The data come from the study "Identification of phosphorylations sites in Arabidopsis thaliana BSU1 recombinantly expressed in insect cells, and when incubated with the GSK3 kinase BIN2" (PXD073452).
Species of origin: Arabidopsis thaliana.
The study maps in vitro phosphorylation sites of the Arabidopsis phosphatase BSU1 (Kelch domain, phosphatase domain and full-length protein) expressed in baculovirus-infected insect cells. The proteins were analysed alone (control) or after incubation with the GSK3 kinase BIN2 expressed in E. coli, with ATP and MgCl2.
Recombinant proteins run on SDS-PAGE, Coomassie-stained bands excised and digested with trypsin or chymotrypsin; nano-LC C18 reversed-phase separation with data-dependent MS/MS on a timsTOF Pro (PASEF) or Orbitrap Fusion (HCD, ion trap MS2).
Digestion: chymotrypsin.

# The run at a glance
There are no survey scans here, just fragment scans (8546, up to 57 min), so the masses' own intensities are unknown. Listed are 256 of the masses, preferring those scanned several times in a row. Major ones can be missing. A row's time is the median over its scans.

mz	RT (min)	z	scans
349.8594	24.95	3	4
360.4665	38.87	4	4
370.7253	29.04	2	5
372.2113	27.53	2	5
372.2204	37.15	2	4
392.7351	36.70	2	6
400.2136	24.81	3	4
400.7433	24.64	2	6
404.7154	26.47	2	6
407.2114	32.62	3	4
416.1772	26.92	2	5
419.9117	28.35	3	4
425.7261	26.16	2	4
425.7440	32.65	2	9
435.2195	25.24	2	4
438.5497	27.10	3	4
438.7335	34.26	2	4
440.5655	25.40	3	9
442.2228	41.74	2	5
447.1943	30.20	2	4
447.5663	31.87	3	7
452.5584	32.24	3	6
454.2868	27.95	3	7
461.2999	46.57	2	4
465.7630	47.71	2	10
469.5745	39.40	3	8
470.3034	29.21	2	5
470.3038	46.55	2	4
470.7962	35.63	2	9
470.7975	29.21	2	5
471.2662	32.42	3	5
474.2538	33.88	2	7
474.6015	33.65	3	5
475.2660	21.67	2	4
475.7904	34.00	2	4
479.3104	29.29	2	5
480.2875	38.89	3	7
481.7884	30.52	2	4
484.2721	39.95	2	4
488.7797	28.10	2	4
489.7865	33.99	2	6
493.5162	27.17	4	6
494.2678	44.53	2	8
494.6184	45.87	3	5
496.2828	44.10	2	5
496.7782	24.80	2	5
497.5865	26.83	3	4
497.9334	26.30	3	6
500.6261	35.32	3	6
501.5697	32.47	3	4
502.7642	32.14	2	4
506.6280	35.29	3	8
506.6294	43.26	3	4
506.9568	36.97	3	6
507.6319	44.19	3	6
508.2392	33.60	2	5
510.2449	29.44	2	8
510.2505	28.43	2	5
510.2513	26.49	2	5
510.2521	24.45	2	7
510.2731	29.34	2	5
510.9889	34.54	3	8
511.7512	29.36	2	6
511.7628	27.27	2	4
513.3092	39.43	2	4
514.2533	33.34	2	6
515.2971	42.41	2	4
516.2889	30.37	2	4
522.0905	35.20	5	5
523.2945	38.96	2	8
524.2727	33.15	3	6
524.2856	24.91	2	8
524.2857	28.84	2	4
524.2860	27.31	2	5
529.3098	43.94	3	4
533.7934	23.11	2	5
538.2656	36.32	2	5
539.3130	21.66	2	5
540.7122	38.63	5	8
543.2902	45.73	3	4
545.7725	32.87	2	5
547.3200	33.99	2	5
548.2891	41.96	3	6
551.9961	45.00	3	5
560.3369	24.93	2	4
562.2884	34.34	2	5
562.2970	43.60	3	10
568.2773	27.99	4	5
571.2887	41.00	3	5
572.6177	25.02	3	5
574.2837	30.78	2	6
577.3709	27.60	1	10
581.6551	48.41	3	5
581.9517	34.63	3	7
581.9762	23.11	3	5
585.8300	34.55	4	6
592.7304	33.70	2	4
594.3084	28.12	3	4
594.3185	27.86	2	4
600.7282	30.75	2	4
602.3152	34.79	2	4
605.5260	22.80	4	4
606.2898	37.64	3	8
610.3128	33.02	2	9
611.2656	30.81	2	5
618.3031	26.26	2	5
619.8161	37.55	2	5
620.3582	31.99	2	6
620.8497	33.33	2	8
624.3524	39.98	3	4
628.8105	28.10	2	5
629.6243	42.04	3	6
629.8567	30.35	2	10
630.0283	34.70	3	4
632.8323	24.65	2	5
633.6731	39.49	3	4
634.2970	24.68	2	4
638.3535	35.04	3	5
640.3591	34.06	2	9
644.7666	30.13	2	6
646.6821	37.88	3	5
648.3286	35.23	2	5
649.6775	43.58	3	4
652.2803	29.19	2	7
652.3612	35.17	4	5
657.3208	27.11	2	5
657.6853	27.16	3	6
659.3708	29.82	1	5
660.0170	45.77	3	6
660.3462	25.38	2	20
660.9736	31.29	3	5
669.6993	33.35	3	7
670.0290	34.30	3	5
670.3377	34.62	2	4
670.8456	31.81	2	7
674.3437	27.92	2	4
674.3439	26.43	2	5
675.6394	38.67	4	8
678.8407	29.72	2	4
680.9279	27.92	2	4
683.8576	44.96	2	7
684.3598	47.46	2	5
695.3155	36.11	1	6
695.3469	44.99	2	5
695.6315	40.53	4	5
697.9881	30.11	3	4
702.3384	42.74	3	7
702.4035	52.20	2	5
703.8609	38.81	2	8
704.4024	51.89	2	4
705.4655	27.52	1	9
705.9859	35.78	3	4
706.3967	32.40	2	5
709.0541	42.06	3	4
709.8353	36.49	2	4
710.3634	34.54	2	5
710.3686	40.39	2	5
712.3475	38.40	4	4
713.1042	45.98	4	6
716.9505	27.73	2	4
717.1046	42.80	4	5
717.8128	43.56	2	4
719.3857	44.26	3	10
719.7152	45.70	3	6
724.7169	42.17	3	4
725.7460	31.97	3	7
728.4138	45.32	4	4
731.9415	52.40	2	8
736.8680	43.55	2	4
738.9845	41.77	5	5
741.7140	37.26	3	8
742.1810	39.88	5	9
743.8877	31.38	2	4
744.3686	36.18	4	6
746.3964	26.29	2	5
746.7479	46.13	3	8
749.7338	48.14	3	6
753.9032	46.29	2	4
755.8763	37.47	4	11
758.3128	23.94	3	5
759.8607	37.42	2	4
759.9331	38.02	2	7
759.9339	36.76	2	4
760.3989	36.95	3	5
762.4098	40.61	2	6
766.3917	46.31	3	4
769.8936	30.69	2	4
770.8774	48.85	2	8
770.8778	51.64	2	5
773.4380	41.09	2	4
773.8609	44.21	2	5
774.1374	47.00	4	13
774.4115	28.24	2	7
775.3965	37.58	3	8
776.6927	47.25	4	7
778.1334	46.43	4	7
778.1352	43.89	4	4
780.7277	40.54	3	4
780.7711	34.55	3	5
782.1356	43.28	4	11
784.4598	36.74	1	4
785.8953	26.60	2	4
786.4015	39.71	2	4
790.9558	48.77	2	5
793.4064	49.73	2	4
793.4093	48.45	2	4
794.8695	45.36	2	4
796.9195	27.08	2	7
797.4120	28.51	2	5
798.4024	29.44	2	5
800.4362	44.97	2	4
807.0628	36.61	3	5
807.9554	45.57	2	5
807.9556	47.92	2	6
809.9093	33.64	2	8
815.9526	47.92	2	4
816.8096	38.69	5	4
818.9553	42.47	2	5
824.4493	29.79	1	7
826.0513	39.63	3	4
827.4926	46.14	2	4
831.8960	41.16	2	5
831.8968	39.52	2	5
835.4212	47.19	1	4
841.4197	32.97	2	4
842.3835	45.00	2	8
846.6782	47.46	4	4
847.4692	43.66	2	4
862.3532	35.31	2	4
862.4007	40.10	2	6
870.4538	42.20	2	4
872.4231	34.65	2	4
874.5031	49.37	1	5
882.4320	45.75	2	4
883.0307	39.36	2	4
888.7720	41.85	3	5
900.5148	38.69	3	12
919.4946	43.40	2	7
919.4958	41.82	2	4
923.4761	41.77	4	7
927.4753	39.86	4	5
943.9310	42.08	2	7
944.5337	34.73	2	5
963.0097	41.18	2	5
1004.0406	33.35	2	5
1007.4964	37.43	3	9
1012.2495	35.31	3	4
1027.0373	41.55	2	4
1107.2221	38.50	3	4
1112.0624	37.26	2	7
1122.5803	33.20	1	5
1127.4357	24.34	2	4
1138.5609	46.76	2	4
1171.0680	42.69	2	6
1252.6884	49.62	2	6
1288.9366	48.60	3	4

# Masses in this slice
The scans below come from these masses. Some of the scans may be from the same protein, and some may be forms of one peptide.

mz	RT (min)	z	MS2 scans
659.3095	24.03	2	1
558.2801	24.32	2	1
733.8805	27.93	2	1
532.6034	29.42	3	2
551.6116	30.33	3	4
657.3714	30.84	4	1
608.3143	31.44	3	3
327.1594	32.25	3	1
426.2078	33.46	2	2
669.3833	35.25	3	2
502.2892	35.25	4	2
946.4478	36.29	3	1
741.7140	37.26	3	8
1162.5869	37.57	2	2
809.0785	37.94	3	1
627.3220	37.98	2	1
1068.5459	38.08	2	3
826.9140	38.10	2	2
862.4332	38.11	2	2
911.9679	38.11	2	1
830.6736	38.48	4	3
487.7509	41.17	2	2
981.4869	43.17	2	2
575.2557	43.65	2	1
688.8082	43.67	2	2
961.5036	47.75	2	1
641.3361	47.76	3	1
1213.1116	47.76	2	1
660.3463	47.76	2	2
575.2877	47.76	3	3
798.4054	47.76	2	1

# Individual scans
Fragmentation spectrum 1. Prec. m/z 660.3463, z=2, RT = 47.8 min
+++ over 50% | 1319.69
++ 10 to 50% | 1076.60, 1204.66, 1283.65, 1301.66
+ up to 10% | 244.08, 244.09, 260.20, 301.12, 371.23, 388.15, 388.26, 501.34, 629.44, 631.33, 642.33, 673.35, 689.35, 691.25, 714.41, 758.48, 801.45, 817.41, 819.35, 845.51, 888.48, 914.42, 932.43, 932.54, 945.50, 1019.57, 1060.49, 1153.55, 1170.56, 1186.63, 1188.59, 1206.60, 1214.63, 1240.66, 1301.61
Assignment: DQGSSSEKIQKL
Confidence in the match: very high
Not ruled out: none found
Peak annotations:
mz,ion
1319.69,prec
1076.60,y10
1204.66,y11
1186.63,y11-18
1060.49,b10
932.54,y8
845.51,y7
1188.59,b11
932.43,b9
244.09,b2
629.44,y5
301.12,b3
388.26,y3
819.35,b8
371.23,y3-17
1019.57,y9
501.34,y4
758.48,y6
914.42,b9-18
1170.56,b11-18
388.15,b4
691.25,b7
260.20,y2

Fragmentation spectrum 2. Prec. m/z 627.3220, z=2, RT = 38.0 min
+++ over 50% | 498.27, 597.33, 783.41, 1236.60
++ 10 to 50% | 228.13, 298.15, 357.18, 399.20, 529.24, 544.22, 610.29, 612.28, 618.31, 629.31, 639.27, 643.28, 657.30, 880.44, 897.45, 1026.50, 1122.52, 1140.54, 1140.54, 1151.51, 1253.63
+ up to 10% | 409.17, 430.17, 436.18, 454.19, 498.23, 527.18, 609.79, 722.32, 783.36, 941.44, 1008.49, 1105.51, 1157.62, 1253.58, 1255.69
Assignment: INENWVVTAAH
Confidence in the match: very high
Not ruled out: none found
Peak annotations:
mz,ion
597.33,y6
498.27,y5
783.41,y7
399.20,y4
1026.50,y9
897.45,y8
618.31,prec-18^2
1122.52,y10-18
1253.63,prec
298.15,y3
228.13,b2
657.30,b5
1140.54,y10
629.31,a5
357.18,b3
529.24,internal ENWV
880.44,y8-17
430.17,internal ENW
454.19,b4-17
1008.49,y9-18

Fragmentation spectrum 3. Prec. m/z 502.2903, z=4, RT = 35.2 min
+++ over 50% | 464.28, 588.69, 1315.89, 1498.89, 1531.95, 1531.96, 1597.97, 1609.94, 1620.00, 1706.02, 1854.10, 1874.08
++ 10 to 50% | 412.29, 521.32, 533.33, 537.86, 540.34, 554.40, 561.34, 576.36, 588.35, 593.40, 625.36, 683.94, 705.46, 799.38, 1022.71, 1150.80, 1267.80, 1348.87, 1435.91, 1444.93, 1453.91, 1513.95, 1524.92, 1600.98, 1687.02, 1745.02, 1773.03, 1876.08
Compared with scan 1, the neutral mass is about 686.45 Da heavier. Moved by the same mass: scan 1's y5 to 1315.89 (y11 here), y6 to 1444.93 (y12 here), y7 to 1531.96 (y13 here), y9 to 1706.02 (y15 here).
Assignment: DQGSSSEKIQKLKIAKVF
Confidence in the match: very high
Not ruled out: none found
Peak annotations:
mz,ion
1706.02,y15
1874.08,y17-17
464.28,y4
588.69,y16^3 M+1
1315.89,y11
1531.96,y13
588.35,y16^3
705.46,y6
412.29,internal IAKV
1513.95,y13-18
1745.02,y16-18
1444.93,y12
540.34,y14^3
1600.98,y14-18
537.86,y9^2

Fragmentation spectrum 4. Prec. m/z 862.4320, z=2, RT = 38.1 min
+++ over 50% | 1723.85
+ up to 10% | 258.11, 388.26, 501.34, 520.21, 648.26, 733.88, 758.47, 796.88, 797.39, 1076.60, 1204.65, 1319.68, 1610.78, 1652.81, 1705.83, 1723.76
Relative to scan 1, this peptide measures about 404.17 Da heavier. The peaks in common include that scan's y3, y4, y6, y10 and y11. Shifted by that mass: that scan's b2 to 648.26 (b6 here).
Assignment: AGEFDQGSSSEKIQKL
Confidence in the match: high
Not ruled out: none found
Peak annotations:
mz,ion
1723.85,prec
1076.60,y10
797.39,b15^2 M+1
733.88,y13^2
520.21,b5
758.47,y6
258.11,b3
388.26,y3
648.26,b6
1319.68,y12
1204.65,y11
501.34,y4
796.88,b15^2
1652.81,y15

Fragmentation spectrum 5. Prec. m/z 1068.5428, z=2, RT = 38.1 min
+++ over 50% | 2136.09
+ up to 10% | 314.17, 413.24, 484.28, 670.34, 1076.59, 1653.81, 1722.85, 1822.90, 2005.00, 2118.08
Assignment: DVVVAGEFDQGSSSEKIQKL
Confidence in the match: high
Not ruled out: none found
Peak annotations:
mz,ion
2136.09,prec
484.28,b5
413.24,b4
314.17,b3
1822.90,y17
670.34,b7
1076.59,y10
2005.00,b19

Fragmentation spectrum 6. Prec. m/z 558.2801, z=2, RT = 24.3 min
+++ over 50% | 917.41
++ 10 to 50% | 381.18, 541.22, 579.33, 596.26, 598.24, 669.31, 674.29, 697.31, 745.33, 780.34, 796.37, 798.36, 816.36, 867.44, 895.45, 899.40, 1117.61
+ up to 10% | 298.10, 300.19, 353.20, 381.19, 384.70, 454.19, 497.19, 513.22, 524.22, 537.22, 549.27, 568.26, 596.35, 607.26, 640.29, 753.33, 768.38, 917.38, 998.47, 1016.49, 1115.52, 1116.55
Assignment: VVTAAHC[+57.0215]GVTT
Confidence in the match: very high
Not ruled out: none found
Peak annotations:
mz,ion
917.41,y9
895.45,b9
798.36,y8-18
745.33,y7
816.36,y8
674.29,y6
899.40,y9-18
796.37,b8
579.33,b6
1016.49,y10
298.10,internal HC[+57.0215]
381.19,internal TAAH
998.47,y10-18
454.19,internal HC[+57.0215]GV
549.27,prec-18^2
768.38,a8
300.19,b3

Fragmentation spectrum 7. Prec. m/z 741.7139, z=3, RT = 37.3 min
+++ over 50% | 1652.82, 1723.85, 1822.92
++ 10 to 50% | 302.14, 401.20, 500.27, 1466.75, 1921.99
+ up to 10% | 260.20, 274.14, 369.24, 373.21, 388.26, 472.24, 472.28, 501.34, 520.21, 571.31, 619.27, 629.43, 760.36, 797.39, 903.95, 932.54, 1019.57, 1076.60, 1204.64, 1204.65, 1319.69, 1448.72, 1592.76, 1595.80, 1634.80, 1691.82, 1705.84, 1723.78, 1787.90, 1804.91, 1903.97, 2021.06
Compared with scan 4, the neutral mass is about 499.27 Da heavier. The peaks in common include scan 4's y3, y4, y10, y11, y12 and y15.
Assignment: SDVVVAGEFDQGSSSEKIQKL
Confidence in the match: very high
Not ruled out: none found
Peak annotations:
mz,ion
1723.85,y16
1822.92,y17
1652.82,y15
1921.99,y18
401.20,b4
302.14,b3
1466.75,y13
500.27,b5
1705.84,y16-18
2021.06,y19
1076.60,y10
1634.80,y15-18
1319.69,y12
1595.80,y14
373.21,a4
1804.91,y17-18
571.31,b6
1204.65,y11
629.43,y5
932.54,y8
388.26,y3
274.14,a3
260.20,y2
501.34,y4
520.21,internal EFDQ
472.28,a5
1019.57,y9
1903.97,y18-18

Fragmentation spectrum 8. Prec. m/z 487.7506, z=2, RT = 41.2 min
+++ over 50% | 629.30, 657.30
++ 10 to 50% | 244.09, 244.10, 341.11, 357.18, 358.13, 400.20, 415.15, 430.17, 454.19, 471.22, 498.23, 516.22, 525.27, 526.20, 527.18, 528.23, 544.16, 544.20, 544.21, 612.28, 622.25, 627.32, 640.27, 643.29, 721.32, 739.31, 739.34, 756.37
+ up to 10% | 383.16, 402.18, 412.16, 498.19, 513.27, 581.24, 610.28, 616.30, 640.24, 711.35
Assignment: INENWVVT
Confidence in the match: high
Not ruled out: none found
Peak annotations:
mz,ion
657.30,b5
629.30,a5
739.34,b6-17
471.22,b4
544.21,internal NENW
756.37,b6
640.27,b5-17
358.13,internal NEN
357.18,b3
430.17,internal ENW
400.20,internal NWV
454.19,b4-17
412.16,internal ENW-18

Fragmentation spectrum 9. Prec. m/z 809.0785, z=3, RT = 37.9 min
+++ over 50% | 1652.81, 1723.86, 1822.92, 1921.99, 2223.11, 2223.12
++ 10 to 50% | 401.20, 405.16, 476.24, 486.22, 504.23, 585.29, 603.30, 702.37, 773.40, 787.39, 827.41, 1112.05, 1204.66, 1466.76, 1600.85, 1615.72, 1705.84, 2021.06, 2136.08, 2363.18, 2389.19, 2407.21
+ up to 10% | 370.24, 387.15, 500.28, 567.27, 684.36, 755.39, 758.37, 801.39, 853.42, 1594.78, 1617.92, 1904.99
Against scan 7, the neutral mass is about 202.09 Da heavier. The peaks in common include scan 7's y11, y13, y15, y16, y17, y18 and y19. Shifted by that mass: that scan's b3 to 504.23 (b5 here), b4 to 603.30 (b6 here), b5 to 702.37 (b7 here), b6 to 773.40 (b8 here).
Assignment: TTSDVVVAGEFDQGSSSEKIQKL
Confidence in the match: high
Not ruled out: none found
Peak annotations:
mz,ion
1921.99,y18
1822.92,y17
1723.86,y16
1652.81,y15
2223.11,y21
504.23,b5
1112.05,y21^2
603.30,b6
405.16,b4
486.22,b5-18
585.29,b6-18
1204.66,y11
476.24,a5
702.37,b7
2021.06,y19
401.20,internal SDVV
1466.76,y13
2136.08,y20
773.40,b8
1705.84,y16-18
853.42,y16-18^2
755.39,b8-18
1904.99,y18-17
370.24,y3-18
387.15,b4-18
684.36,b7-18

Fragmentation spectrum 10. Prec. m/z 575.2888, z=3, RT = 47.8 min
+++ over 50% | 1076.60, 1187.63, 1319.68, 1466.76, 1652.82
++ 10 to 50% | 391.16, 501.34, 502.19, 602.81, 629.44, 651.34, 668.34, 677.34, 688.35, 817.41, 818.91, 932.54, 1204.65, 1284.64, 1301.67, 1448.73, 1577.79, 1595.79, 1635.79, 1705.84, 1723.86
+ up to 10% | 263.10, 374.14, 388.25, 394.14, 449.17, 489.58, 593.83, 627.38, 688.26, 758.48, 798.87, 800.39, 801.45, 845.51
The same neutral mass as scan 4, at another charge, but 10 min later. Recurring here: scan 4's y3, y4, y6, y10, y11, y12 and y15.
Assignment: AGEFDQGSSSEKIQKL
Confidence in the match: very high
Not ruled out: none found
Peak annotations:
mz,ion
1319.68,y12
1466.76,y13
1652.82,y15
1076.60,y10
1187.63,y11-17
1204.65,y11
1595.79,y14
1448.73,y13-18
932.54,y8
1301.67,y12-18
629.44,y5
1577.79,y14-18
1635.79,y15-17
651.34,y12-18^2
1723.86,prec
501.34,y4
391.16,internal FDQ
502.19,b5-18
388.25,y3
449.17,internal GEFD
845.51,y7
593.83,y11-18^2
758.48,y6
263.10,internal FD
688.26,b7-17

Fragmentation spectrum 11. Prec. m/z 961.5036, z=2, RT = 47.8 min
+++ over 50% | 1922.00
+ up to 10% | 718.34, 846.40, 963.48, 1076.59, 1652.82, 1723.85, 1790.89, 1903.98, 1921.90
Relative to scan 4, the neutral mass is about 198.14 Da heavier. Shared peaks include scan 4's y10 and y15. Shifted by that mass: that scan's b5 to 718.34 (b7 here), b6 to 846.40 (b8 here).
Assignment: VVAGEFDQGSSSEKIQKL
Confidence in the match: high
Not ruled out: none found
Peak annotations:
mz,ion
1922.00,prec
1723.85,y16
1790.89,b17
1652.82,y15
718.34,b7
846.40,b8
1076.59,y10

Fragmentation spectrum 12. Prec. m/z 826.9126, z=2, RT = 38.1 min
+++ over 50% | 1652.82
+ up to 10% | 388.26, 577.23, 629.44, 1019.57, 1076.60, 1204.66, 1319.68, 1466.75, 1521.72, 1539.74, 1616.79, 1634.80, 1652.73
Relative to scan 10, the neutral mass is about 71.03 Da lighter. Recurring here: that scan's y3, y5, y10, y11, y12 and y13.
Assignment: GEFDQGSSSEKIQKL
Confidence in the match: high
Not ruled out: none found
Peak annotations:
mz,ion
1652.82,prec
1466.75,y13
1521.72,b14
1204.66,y11
1076.60,y10
1319.68,y12
1019.57,y9
577.23,b5
629.44,y5
388.26,y3

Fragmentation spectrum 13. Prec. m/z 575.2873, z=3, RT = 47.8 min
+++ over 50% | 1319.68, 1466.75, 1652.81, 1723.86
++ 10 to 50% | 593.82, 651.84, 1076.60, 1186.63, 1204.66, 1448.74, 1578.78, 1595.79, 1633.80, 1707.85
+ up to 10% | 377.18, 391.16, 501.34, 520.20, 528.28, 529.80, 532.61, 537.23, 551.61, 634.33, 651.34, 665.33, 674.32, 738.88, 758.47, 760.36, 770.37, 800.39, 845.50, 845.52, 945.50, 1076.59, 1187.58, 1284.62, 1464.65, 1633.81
Same precursor as scan 10 and at about the same time. Shared peaks include scan 10's y6, y7, y10, y11, y12, y13, y14 and y15.
Assignment: AGEFDQGSSSEKIQKL
Confidence in the match: very high
Not ruled out: none found
Peak annotations:
mz,ion
1466.75,y13
1319.68,y12
1652.81,y15
1186.63,y11-18
1076.60,y10
1204.66,y11
593.82,y11-18^2
1595.79,y14
1448.74,y13-18
651.84,y12-17^2
1578.78,y14-17
391.16,internal FDQ
520.20,b5
845.50,y7
529.80,y10-18^2
651.34,y12-18^2
551.61,y15^3
1464.65,b14
501.34,y4
758.47,y6

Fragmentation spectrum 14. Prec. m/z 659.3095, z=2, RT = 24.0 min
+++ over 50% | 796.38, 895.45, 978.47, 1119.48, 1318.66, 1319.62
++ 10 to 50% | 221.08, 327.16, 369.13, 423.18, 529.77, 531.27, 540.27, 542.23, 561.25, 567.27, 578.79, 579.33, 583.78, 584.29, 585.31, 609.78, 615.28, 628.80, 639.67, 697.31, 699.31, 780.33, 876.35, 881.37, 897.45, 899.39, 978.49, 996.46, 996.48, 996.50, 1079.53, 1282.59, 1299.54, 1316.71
Against scan 6, this peptide measures about 202.06 Da heavier. Recurring here: that scan's b6, b8 and b9. Shifted by that mass: that scan's y6 to 876.35 (y8 here), y9 to 1119.48 (y11 here).
Assignment: VVTAAHC[+57.0215]GVTTSD
Confidence in the match: very high
Not ruled out: none found
Peak annotations:
mz,ion
895.45,b9
1119.48,y11
978.47,b10-18
796.38,b8
540.27,b11-18^2
221.08,y2
423.18,y4
996.50,b10
1079.53,b11-18
584.29,b12-18^2 M+1
876.35,y8
583.78,b12-18^2
609.78,y12^2
561.25,y6-18
579.33,b6

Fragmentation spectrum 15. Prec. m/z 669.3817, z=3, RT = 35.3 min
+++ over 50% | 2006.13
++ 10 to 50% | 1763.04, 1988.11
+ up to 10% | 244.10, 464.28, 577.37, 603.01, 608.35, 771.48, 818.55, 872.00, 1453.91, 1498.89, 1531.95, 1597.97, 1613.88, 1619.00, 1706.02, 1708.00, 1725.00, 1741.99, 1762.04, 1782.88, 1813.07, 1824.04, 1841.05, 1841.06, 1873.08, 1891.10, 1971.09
Same neutral mass as scan 3, in a different charge state and at about the same time. Shared peaks include that scan's y4, y13 and y15.
Assignment: DQGSSSEKIQKLKIAKVF
Confidence in the match: very high
Not ruled out: none found
Peak annotations:
mz,ion
2006.13,prec
1763.04,y16
1873.08,y17-18
1619.00,y14
1891.10,y17
577.37,y5
1706.02,y15
1531.95,y13
1741.99,b16
818.55,y7
1613.88,b15
244.10,b2
464.28,y4
1824.04,b17-17
1841.05,b17

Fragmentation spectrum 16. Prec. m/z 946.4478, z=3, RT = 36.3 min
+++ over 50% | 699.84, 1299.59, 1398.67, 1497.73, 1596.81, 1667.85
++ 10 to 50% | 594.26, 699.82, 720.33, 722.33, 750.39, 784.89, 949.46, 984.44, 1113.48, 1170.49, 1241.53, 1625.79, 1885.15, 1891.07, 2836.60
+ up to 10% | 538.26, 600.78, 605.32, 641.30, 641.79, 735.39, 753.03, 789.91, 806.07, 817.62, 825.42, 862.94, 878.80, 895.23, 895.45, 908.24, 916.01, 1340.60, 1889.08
Assignment: VVTAAHC[+57.0215]GVTTSDVVVAGEFDQGSSSEK
Confidence in the match: high
Not ruled out: none found
Peak annotations:
mz,ion
1497.73,b15
1398.67,b14
1596.81,b16
1299.59,b13
1667.85,b17
699.84,b14^2
1170.49,y11
1241.53,y12
722.33,y7
984.44,y9
720.33,y14^2
1113.48,y10
641.79,b13-18^2 M+1
641.30,b13-18^2
825.42,b17-18^2
895.45,b9
1340.60,y13
789.91,b16-18^2
862.94,b18^2

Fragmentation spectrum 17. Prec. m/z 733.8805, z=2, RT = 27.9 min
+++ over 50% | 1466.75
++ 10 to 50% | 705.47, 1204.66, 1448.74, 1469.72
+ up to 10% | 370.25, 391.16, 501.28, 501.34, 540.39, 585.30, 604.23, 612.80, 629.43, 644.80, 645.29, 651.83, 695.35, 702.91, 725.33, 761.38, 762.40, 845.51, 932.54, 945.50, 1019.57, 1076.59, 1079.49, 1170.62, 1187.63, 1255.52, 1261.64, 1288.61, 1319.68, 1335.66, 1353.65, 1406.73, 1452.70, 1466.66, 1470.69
Relative to scan 1, the neutral mass is about 147.07 Da heavier. Shared peaks include scan 1's y4, y5, y7, y8, y9, y10 and y11. Shifted by that mass: that scan's b2 to 391.16 (b3 here), b9 to 1079.49 (b10 here), b11 to 1335.66 (b12 here).
Assignment: FDQGSSSEKIQKL
Confidence in the match: very high
Not ruled out: none found
Peak annotations:
mz,ion
1466.75,prec
1204.66,y11
1319.68,y12
1187.63,y11-17
1335.66,b12
1019.57,y9
1076.59,y10
391.16,b3
651.83,y12-17^2
845.51,y7
932.54,y8
501.28,y9-18^2
629.43,y5
604.23,b6-18
1079.49,b10
501.34,y4

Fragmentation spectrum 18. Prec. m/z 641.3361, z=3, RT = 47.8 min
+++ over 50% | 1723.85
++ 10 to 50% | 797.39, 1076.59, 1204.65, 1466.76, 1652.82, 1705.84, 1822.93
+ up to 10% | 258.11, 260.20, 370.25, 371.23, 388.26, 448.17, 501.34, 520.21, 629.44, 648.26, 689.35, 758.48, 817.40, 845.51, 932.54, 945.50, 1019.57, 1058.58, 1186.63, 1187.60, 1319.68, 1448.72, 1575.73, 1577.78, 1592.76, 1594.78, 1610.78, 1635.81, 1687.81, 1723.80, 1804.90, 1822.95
The same neutral mass as scan 11, at another charge and at about the same time. Shared peaks include that scan's y10, y15 and y16.
Assignment: VVAGEFDQGSSSEKIQKL
Confidence in the match: very high
Not ruled out: none found
Peak annotations:
mz,ion
1723.85,y16
1652.82,y15
1466.76,y13
1822.93,y17
1705.84,y16-18
1076.59,y10
1204.65,y11
1319.68,y12
1186.63,y11-18
1635.81,y15-17
932.54,y8
520.21,internal EFDQ
388.26,y3
1019.57,y9
629.44,y5
1448.72,y13-18
501.34,y4
258.11,internal AGE
845.51,y7
371.23,y3-17
370.25,y3-18
1577.78,y14-18
758.48,y6
1804.90,y17-18
1058.58,y10-18
260.20,y2

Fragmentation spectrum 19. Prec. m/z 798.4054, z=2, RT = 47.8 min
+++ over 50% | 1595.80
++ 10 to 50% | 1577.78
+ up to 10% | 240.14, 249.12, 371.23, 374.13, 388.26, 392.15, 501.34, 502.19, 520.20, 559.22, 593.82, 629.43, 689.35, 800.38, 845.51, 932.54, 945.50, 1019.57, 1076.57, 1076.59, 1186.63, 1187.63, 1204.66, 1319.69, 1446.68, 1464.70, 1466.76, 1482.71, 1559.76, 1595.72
Compared with scan 12, this peptide measures about 57.01 Da lighter. Recurring here: scan 12's y3, y5, y9, y10, y11, y12 and y13. Shifted by that mass: that scan's b5 to 520.20 (b4 here), b14 to 1464.70 (b13 here).
Assignment: EFDQGSSSEKIQKL
Confidence in the match: very high
Not ruled out: none found
Peak annotations:
mz,ion
1595.80,prec
1204.66,y11
1464.70,b13
1319.69,y12
1076.59,y10
1187.63,y11-17
374.13,b3-18
1466.76,y13
1186.63,y11-18
629.43,y5
388.26,y3
932.54,y8
1446.68,b13-18
1019.57,y9
501.34,y4
249.12,a2
520.20,b4
371.23,y3-17
502.19,b4-18
559.22,b5-18
845.51,y7
593.82,y11-18^2
392.15,b3

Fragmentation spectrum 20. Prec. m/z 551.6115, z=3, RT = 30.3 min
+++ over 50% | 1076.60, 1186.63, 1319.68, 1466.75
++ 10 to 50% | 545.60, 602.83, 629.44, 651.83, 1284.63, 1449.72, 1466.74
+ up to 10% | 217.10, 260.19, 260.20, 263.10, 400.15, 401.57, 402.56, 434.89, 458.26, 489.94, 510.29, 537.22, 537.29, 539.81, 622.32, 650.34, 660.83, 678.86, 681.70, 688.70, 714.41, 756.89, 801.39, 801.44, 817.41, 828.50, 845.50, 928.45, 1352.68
The same neutral mass as scan 12, in a different charge state, but 8 min earlier. The peaks in common include that scan's y5, y10, y12 and y13.
Assignment: GEFDQGSSSEKIQKL
Confidence in the match: very high
Not ruled out: none found
Peak annotations:
mz,ion
1466.75,y13
1319.68,y12
1186.63,y11-18
1076.60,y10
602.83,y11^2
651.83,y12-17^2
1449.72,y13-17
629.44,y5
545.60,prec-18^3
845.50,y7
458.26,y8-17^2
260.20,y2
263.10,internal FD
510.29,y9^2

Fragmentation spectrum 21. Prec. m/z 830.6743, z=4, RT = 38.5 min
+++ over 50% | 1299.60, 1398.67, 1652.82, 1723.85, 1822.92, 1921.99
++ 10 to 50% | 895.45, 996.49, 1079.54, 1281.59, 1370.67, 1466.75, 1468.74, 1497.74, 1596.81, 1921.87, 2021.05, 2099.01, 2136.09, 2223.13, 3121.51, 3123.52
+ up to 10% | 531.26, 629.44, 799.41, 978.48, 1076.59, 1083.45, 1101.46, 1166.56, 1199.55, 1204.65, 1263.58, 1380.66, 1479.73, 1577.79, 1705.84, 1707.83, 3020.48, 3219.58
Relative to scan 16, the neutral mass is about 482.35 Da heavier. Shared peaks include scan 16's b9, b13, b14, b15 and b16. Moved by the same mass: that scan's y9 to 1466.75 (y13 here), y11 to 1652.82 (y15 here), y12 to 1723.85 (y16 here), y13 to 1822.92 (y17 here).
Assignment: VVTAAHC[+57.0215]GVTTSDVVVAGEFDQGSSSEKIQKL
Confidence in the match: very high
Not ruled out: none found
Peak annotations:
mz,ion
1822.92,y17
1723.85,y16
1652.82,y15
1299.60,b13
1921.99,y18
1398.67,b14
1497.74,b15
3121.51,y30
1281.59,b26^2
895.45,b9
1596.81,b16
996.49,b10
1079.54,b11-18
1466.75,y13
1370.67,a14
2021.05,y19
2223.13,y21
2136.09,y20
978.48,b10-18
1577.79,y14-18
1166.56,b12-18
1380.66,b14-18
1479.73,b15-18
1076.59,y10
1204.65,y11
629.44,y5
1705.84,y16-18
3020.48,y29

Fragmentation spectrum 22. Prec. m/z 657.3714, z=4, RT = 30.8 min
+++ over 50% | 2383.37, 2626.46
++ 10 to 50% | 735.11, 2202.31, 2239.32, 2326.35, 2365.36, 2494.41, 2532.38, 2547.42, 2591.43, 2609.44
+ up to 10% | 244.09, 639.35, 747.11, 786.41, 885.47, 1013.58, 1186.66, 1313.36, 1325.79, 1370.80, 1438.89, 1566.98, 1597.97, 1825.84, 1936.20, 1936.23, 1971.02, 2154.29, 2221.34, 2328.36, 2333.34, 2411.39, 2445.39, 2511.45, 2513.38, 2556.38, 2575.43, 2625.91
Relative to scan 3, the neutral mass is about 620.32 Da heavier. Shifted by that mass, divided by the ion's charge: scan 3's y6 to 1325.79 (y11 here), y11 to 1936.20 (y16 here), y14^3 to 747.11 (y19^3 here), y15 to 2326.35 (y20 here).
Assignment: DQGSSSEKIQKLKIAKVFKNSKY
Confidence in the match: very high
Not ruled out: none found
Peak annotations:
mz,ion
2383.37,y21
2626.46,prec
2494.41,y22-17
2326.35,y20
2239.32,y19
2365.36,y21-18
2511.45,y22
1325.79,y11
786.41,y6
747.11,y19^3
639.35,y5
1438.89,y12
244.09,b2
1936.20,y16
2221.34,y19-18
1566.98,y13
885.47,y7
2445.39,b22
1013.58,y8

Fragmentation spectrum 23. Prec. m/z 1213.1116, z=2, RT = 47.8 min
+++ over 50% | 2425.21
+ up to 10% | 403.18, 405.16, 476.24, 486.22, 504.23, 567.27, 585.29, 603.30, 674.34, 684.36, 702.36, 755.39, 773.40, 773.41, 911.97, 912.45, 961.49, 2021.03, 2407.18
The same neutral mass as scan 9, at another charge, but 10 min later. Shared peaks include that scan's b4, b5, b6, b7, b8 and y19.
Assignment: TTSDVVVAGEFDQGSSSEKIQKL
Confidence in the match: low
Not ruled out: none found
Peak annotations:
mz,ion
2425.21,prec
603.30,b6
405.16,b4
702.36,b7
684.36,b7-18
773.40,b8
486.22,b5-18
755.39,b8-18
504.23,b5
911.97,y17^2
961.49,y18^2
2021.03,y19
476.24,a5
585.29,b6-18
403.18,internal TSDV

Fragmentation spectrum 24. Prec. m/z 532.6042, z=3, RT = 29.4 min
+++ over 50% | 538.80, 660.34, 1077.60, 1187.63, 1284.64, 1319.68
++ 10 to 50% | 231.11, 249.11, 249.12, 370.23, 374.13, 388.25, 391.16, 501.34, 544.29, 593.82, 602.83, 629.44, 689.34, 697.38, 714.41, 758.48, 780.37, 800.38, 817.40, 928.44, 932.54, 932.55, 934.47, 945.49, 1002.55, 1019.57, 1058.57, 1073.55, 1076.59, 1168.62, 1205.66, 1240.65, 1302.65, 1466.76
The same neutral mass as scan 19, in a different charge state, but 18 min earlier. Shared peaks include scan 19's y3, y4, y5, y8, y9, y10, y12 and y13.
Assignment: EFDQGSSSEKIQKL
Confidence in the match: very high
Not ruled out: none found
Peak annotations:
mz,ion
1187.63,y11-17
538.80,y10^2
1319.68,y12
660.34,y12^2
1302.65,y12-17
629.44,y5
249.12,a2
593.82,y11-18^2
374.13,b3-18
932.55,y8
1019.57,y9
1076.59,y10
1002.55,y9-17
602.83,y11^2
758.48,y6
391.16,internal FDQ
501.34,y4
1466.76,y13
388.25,y3

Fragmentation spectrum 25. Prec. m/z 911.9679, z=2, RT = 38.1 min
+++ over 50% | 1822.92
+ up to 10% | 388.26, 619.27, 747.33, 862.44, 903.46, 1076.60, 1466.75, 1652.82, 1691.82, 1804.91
Against scan 18, the neutral mass is about 99.07 Da lighter. Shared peaks include scan 18's y3, y10, y13 and y15.
Assignment: VAGEFDQGSSSEKIQKL
Confidence in the match: high
Not ruled out: none found
Peak annotations:
mz,ion
1822.92,prec
1652.82,y15
903.46,prec-17^2
1691.82,b16
862.44,y16^2
619.27,b6
1076.60,y10
747.33,b7
1466.75,y13
388.26,y3

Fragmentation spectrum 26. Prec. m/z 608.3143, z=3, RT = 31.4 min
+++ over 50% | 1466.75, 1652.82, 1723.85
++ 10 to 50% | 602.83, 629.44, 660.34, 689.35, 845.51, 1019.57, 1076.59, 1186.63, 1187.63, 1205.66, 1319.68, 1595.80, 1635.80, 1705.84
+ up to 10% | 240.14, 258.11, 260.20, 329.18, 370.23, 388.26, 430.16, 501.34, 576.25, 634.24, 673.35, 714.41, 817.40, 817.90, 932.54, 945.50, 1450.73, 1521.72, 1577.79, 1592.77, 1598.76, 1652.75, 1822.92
Same neutral mass as scan 25, at another charge, but 7 min earlier. The peaks in common include scan 25's y3, y10, y13 and y15.
Assignment: VAGEFDQGSSSEKIQKL
Confidence in the match: very high
Not ruled out: none found
Peak annotations:
mz,ion
1652.82,y15
1723.85,y16
1466.75,y13
1076.59,y10
1319.68,y12
660.34,y12^2
1187.63,y11-17
1595.80,y14
1186.63,y11-18
1635.80,y15-17
629.44,y5
1019.57,y9
1705.84,y16-18
602.83,y11^2
845.51,y7
932.54,y8
388.26,y3
260.20,y2
817.90,y15-18^2
501.34,y4
1577.79,y14-18
1822.92,prec
258.11,internal AGE

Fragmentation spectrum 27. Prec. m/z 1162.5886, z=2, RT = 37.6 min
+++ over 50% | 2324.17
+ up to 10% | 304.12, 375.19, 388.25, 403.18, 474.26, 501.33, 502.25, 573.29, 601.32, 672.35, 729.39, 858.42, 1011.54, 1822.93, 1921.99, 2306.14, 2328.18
Against scan 7, this peptide measures about 101.04 Da heavier. Shared peaks include scan 7's y3, y4, y17 and y18. Shifted by that mass: that scan's b3 to 403.18 (b4 here), b4 to 502.25 (b5 here), b5 to 601.32 (b6 here), b6 to 672.35 (b7 here).
Assignment: TSDVVVAGEFDQGSSSEKIQKL
Confidence in the match: high
Not ruled out: none found
Peak annotations:
mz,ion
2324.17,prec
502.25,b5
403.18,b4
601.32,b6
672.35,b7
1822.93,y17
375.19,a4
858.42,b9
388.25,y3
474.26,a5
501.33,y4
729.39,b8
304.12,b3
1921.99,y18

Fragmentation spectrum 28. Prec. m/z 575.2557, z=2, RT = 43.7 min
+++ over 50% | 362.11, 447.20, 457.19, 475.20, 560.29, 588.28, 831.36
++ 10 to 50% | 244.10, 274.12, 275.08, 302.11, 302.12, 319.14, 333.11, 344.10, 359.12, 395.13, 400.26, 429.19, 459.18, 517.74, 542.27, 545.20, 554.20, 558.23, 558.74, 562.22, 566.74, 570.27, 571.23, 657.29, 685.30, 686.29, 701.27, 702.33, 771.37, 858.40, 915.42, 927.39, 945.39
Assignment: C[+57.0215]GGSLINENW
Confidence in the match: very high
Not ruled out: none found
Peak annotations:
mz,ion
588.28,b6
457.19,b5-18
560.29,a6
475.20,b5
447.20,a5
362.11,b4
702.33,b7
545.20,y4-17
344.10,b4-18
319.14,y2
566.74,prec-17^2
562.22,y4
302.12,y2-17
275.08,b3
570.27,b6-18
915.42,y8-17
771.37,y6-17
858.40,y7-17
685.30,b7-17

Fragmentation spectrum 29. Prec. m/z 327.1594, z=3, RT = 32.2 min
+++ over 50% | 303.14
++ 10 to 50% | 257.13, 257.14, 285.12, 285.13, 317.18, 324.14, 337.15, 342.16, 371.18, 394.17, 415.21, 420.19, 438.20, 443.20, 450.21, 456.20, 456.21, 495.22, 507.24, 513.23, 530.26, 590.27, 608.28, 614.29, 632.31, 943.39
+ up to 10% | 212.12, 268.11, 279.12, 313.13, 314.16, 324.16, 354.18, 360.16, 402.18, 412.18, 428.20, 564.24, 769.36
Assignment: QDKTGFHF
Confidence in the match: very high
Not ruled out: none found
Peak annotations:
mz,ion
303.14,y2
342.16,internal GFH
507.24,y4
456.21,b4-17
608.28,y5
513.23,b5-17
450.21,y3
285.13,y2-18
443.20,internal TGFH
590.27,y5-18
530.26,b5
354.18,b3-18

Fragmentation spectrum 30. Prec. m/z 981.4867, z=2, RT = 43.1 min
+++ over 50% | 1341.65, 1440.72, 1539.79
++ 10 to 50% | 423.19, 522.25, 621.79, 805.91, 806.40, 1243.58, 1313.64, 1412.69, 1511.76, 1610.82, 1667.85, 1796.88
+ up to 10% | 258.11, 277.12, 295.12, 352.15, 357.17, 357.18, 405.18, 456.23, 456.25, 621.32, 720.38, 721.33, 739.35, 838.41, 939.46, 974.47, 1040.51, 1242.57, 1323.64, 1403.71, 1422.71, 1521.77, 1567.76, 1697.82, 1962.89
Assignment: VVTAAHCGVTTSDVVVAGEF
Confidence in the match: very high
Not ruled out: none found
Peak annotations:
mz,ion
1440.72,b15
1341.65,b14
1539.79,b16
1610.82,b17
1667.85,b18
522.25,y5
621.79,b13^2
805.91,b17^2
423.19,y4
1796.88,b19
1313.64,a14
621.32,y6
1422.71,b15-18
1521.77,b16-18
720.38,y7
357.17,internal VAGE
838.41,b9
352.15,y3
1242.57,b13
1323.64,b14-18
939.46,b10
739.35,b8
1040.51,b11
277.12,y2-18
405.18,y4-18
258.11,internal AGE

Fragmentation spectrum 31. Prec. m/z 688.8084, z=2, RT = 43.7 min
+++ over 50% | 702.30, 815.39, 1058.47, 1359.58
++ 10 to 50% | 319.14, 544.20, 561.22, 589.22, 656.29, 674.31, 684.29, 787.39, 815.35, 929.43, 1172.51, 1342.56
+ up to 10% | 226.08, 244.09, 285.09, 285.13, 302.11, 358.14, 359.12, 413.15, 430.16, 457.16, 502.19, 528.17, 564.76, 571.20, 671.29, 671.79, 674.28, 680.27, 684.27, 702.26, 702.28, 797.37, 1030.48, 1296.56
Compared with scan 28, this peptide measures about 227.11 Da heavier. Recurring here: that scan's y2. Moved by the same mass: scan 28's b3 to 502.19 (b5 here), b4 to 589.22 (b6 here), b5 to 702.30 (b7 here), b6 to 815.39 (b8 here), b7 to 929.43 (b9 here).
Assignment: HFCGGSLINENW
Confidence in the match: very high
Not ruled out: none found
Peak annotations:
mz,ion
815.39,b8
702.30,b7
1058.47,b10
929.43,b9
589.22,b6
1172.51,b11
684.29,b7-18
674.31,a7
319.14,y2
561.22,a6
787.39,a8
285.13,b2
1030.48,a10
302.11,y2-17
571.20,b6-18
358.14,internal NEN
797.37,b8-18
226.08,internal NE-18
244.09,internal NE
502.19,b5

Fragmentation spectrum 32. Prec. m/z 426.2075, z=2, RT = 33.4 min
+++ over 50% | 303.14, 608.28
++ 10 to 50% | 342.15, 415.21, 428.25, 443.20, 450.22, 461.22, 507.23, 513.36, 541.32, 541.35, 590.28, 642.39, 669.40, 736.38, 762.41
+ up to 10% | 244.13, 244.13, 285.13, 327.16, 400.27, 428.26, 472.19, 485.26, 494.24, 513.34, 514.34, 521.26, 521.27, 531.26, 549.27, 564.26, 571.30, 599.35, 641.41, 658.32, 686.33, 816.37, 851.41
Relative to scan 29, this peptide measures about 128.06 Da lighter. Recurring here: scan 29's y2, y3, y4 and y5.
Assignment: DKTGFHF
Confidence in the match: very high
Not ruled out: none found
Peak annotations:
mz,ion
608.28,y5
303.14,y2
507.23,y4
443.20,internal TGFH
736.38,y6
450.22,y3
590.28,y5-18
521.27,a5
686.33,b6
327.16,b3-18
244.13,b2
851.41,prec
531.26,b5-18
549.27,b5

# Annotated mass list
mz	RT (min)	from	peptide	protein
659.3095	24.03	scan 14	VVTAAHC[+57.0215]GVTTSD	Chymotrypsinogen A (P00766) of Bos taurus, a contaminant
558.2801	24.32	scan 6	VVTAAHC[+57.0215]GVTT	Chymotrypsinogen A (P00766) of Bos taurus, a contaminant
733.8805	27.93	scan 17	FDQGSSSEKIQKL	Chymotrypsinogen A (P00766) of Bos taurus, a contaminant
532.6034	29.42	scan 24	EFDQGSSSEKIQKL	Chymotrypsinogen A (P00766) of Bos taurus, a contaminant
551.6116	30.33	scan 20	GEFDQGSSSEKIQKL	Chymotrypsinogen A (P00766) of Bos taurus, a contaminant
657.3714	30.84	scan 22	DQGSSSEKIQKLKIAKVFKNSKY	Chymotrypsinogen A (P00766) of Bos taurus, a contaminant
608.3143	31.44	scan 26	VAGEFDQGSSSEKIQKL	Chymotrypsinogen A (P00766) of Bos taurus, a contaminant
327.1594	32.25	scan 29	QDKTGFHF	Chymotrypsinogen A (P00766) of Bos taurus, a contaminant
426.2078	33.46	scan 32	DKTGFHF	Chymotrypsinogen A (P00766) of Bos taurus, a contaminant
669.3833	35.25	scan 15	DQGSSSEKIQKLKIAKVF	Chymotrypsinogen A (P00766) of Bos taurus, a contaminant
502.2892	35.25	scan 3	DQGSSSEKIQKLKIAKVF	Chymotrypsinogen A (P00766) of Bos taurus, a contaminant
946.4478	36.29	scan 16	VVTAAHC[+57.0215]GVTTSDVVVAGEFDQGSSSEK	Chymotrypsinogen A (P00766) of Bos taurus, a contaminant
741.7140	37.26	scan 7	SDVVVAGEFDQGSSSEKIQKL	Chymotrypsinogen A (P00766) of Bos taurus, a contaminant
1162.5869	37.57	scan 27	TSDVVVAGEFDQGSSSEKIQKL	Chymotrypsinogen A (P00766) of Bos taurus, a contaminant
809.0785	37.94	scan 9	TTSDVVVAGEFDQGSSSEKIQKL	Chymotrypsinogen A (P00766) of Bos taurus, a contaminant
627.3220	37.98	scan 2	INENWVVTAAH	Chymotrypsinogen A (P00766) of Bos taurus, a contaminant
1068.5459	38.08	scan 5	DVVVAGEFDQGSSSEKIQKL	Chymotrypsinogen A (P00766) of Bos taurus, a contaminant
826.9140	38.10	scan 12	GEFDQGSSSEKIQKL	Chymotrypsinogen A (P00766) of Bos taurus, a contaminant
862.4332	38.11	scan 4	AGEFDQGSSSEKIQKL	Chymotrypsinogen A (P00766) of Bos taurus, a contaminant
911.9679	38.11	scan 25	VAGEFDQGSSSEKIQKL	Chymotrypsinogen A (P00766) of Bos taurus, a contaminant
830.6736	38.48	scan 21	VVTAAHC[+57.0215]GVTTSDVVVAGEFDQGSSSEKIQKL	Chymotrypsinogen A (P00766) of Bos taurus, a contaminant
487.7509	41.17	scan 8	INENWVVT	Chymotrypsinogen A (P00766) of Bos taurus, a contaminant
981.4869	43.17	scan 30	VVTAAHCGVTTSDVVVAGEF	Chymotrypsinogen A (P00766) of Bos taurus, a contaminant
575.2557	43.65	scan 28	C[+57.0215]GGSLINENW	Chymotrypsinogen A (P00766) of Bos taurus, a contaminant
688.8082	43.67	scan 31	HFCGGSLINENW	Chymotrypsinogen A (P00766) of Bos taurus, a contaminant
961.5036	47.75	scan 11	VVAGEFDQGSSSEKIQKL	Chymotrypsinogen A (P00766) of Bos taurus, a contaminant
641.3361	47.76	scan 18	VVAGEFDQGSSSEKIQKL	Chymotrypsinogen A (P00766) of Bos taurus, a contaminant
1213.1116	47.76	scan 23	TTSDVVVAGEFDQGSSSEKIQKL (uncertain)	Chymotrypsinogen A (P00766) of Bos taurus, a contaminant, if the peptide is right
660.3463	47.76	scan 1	DQGSSSEKIQKL	Chymotrypsinogen A (P00766) of Bos taurus, a contaminant
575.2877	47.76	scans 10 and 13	AGEFDQGSSSEKIQKL	Chymotrypsinogen A (P00766) of Bos taurus, a contaminant
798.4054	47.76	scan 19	EFDQGSSSEKIQKL	Chymotrypsinogen A (P00766) of Bos taurus, a contaminant

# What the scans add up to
- Scans 1, 2, 3, 4, 5, 6, 7, 8, 9, 10, 11, 12, 13, 14, 15, 16, 17, 18, 19, 20, 21, 22, 24, 25, 26, 27, 28, 29, 30, 31 and 32: 24 peptides of Chymotrypsinogen A (P00766, Bos taurus), a common contaminant. These scans cover residues 34-94 of its 245 residues. Scan 23 may belong here too.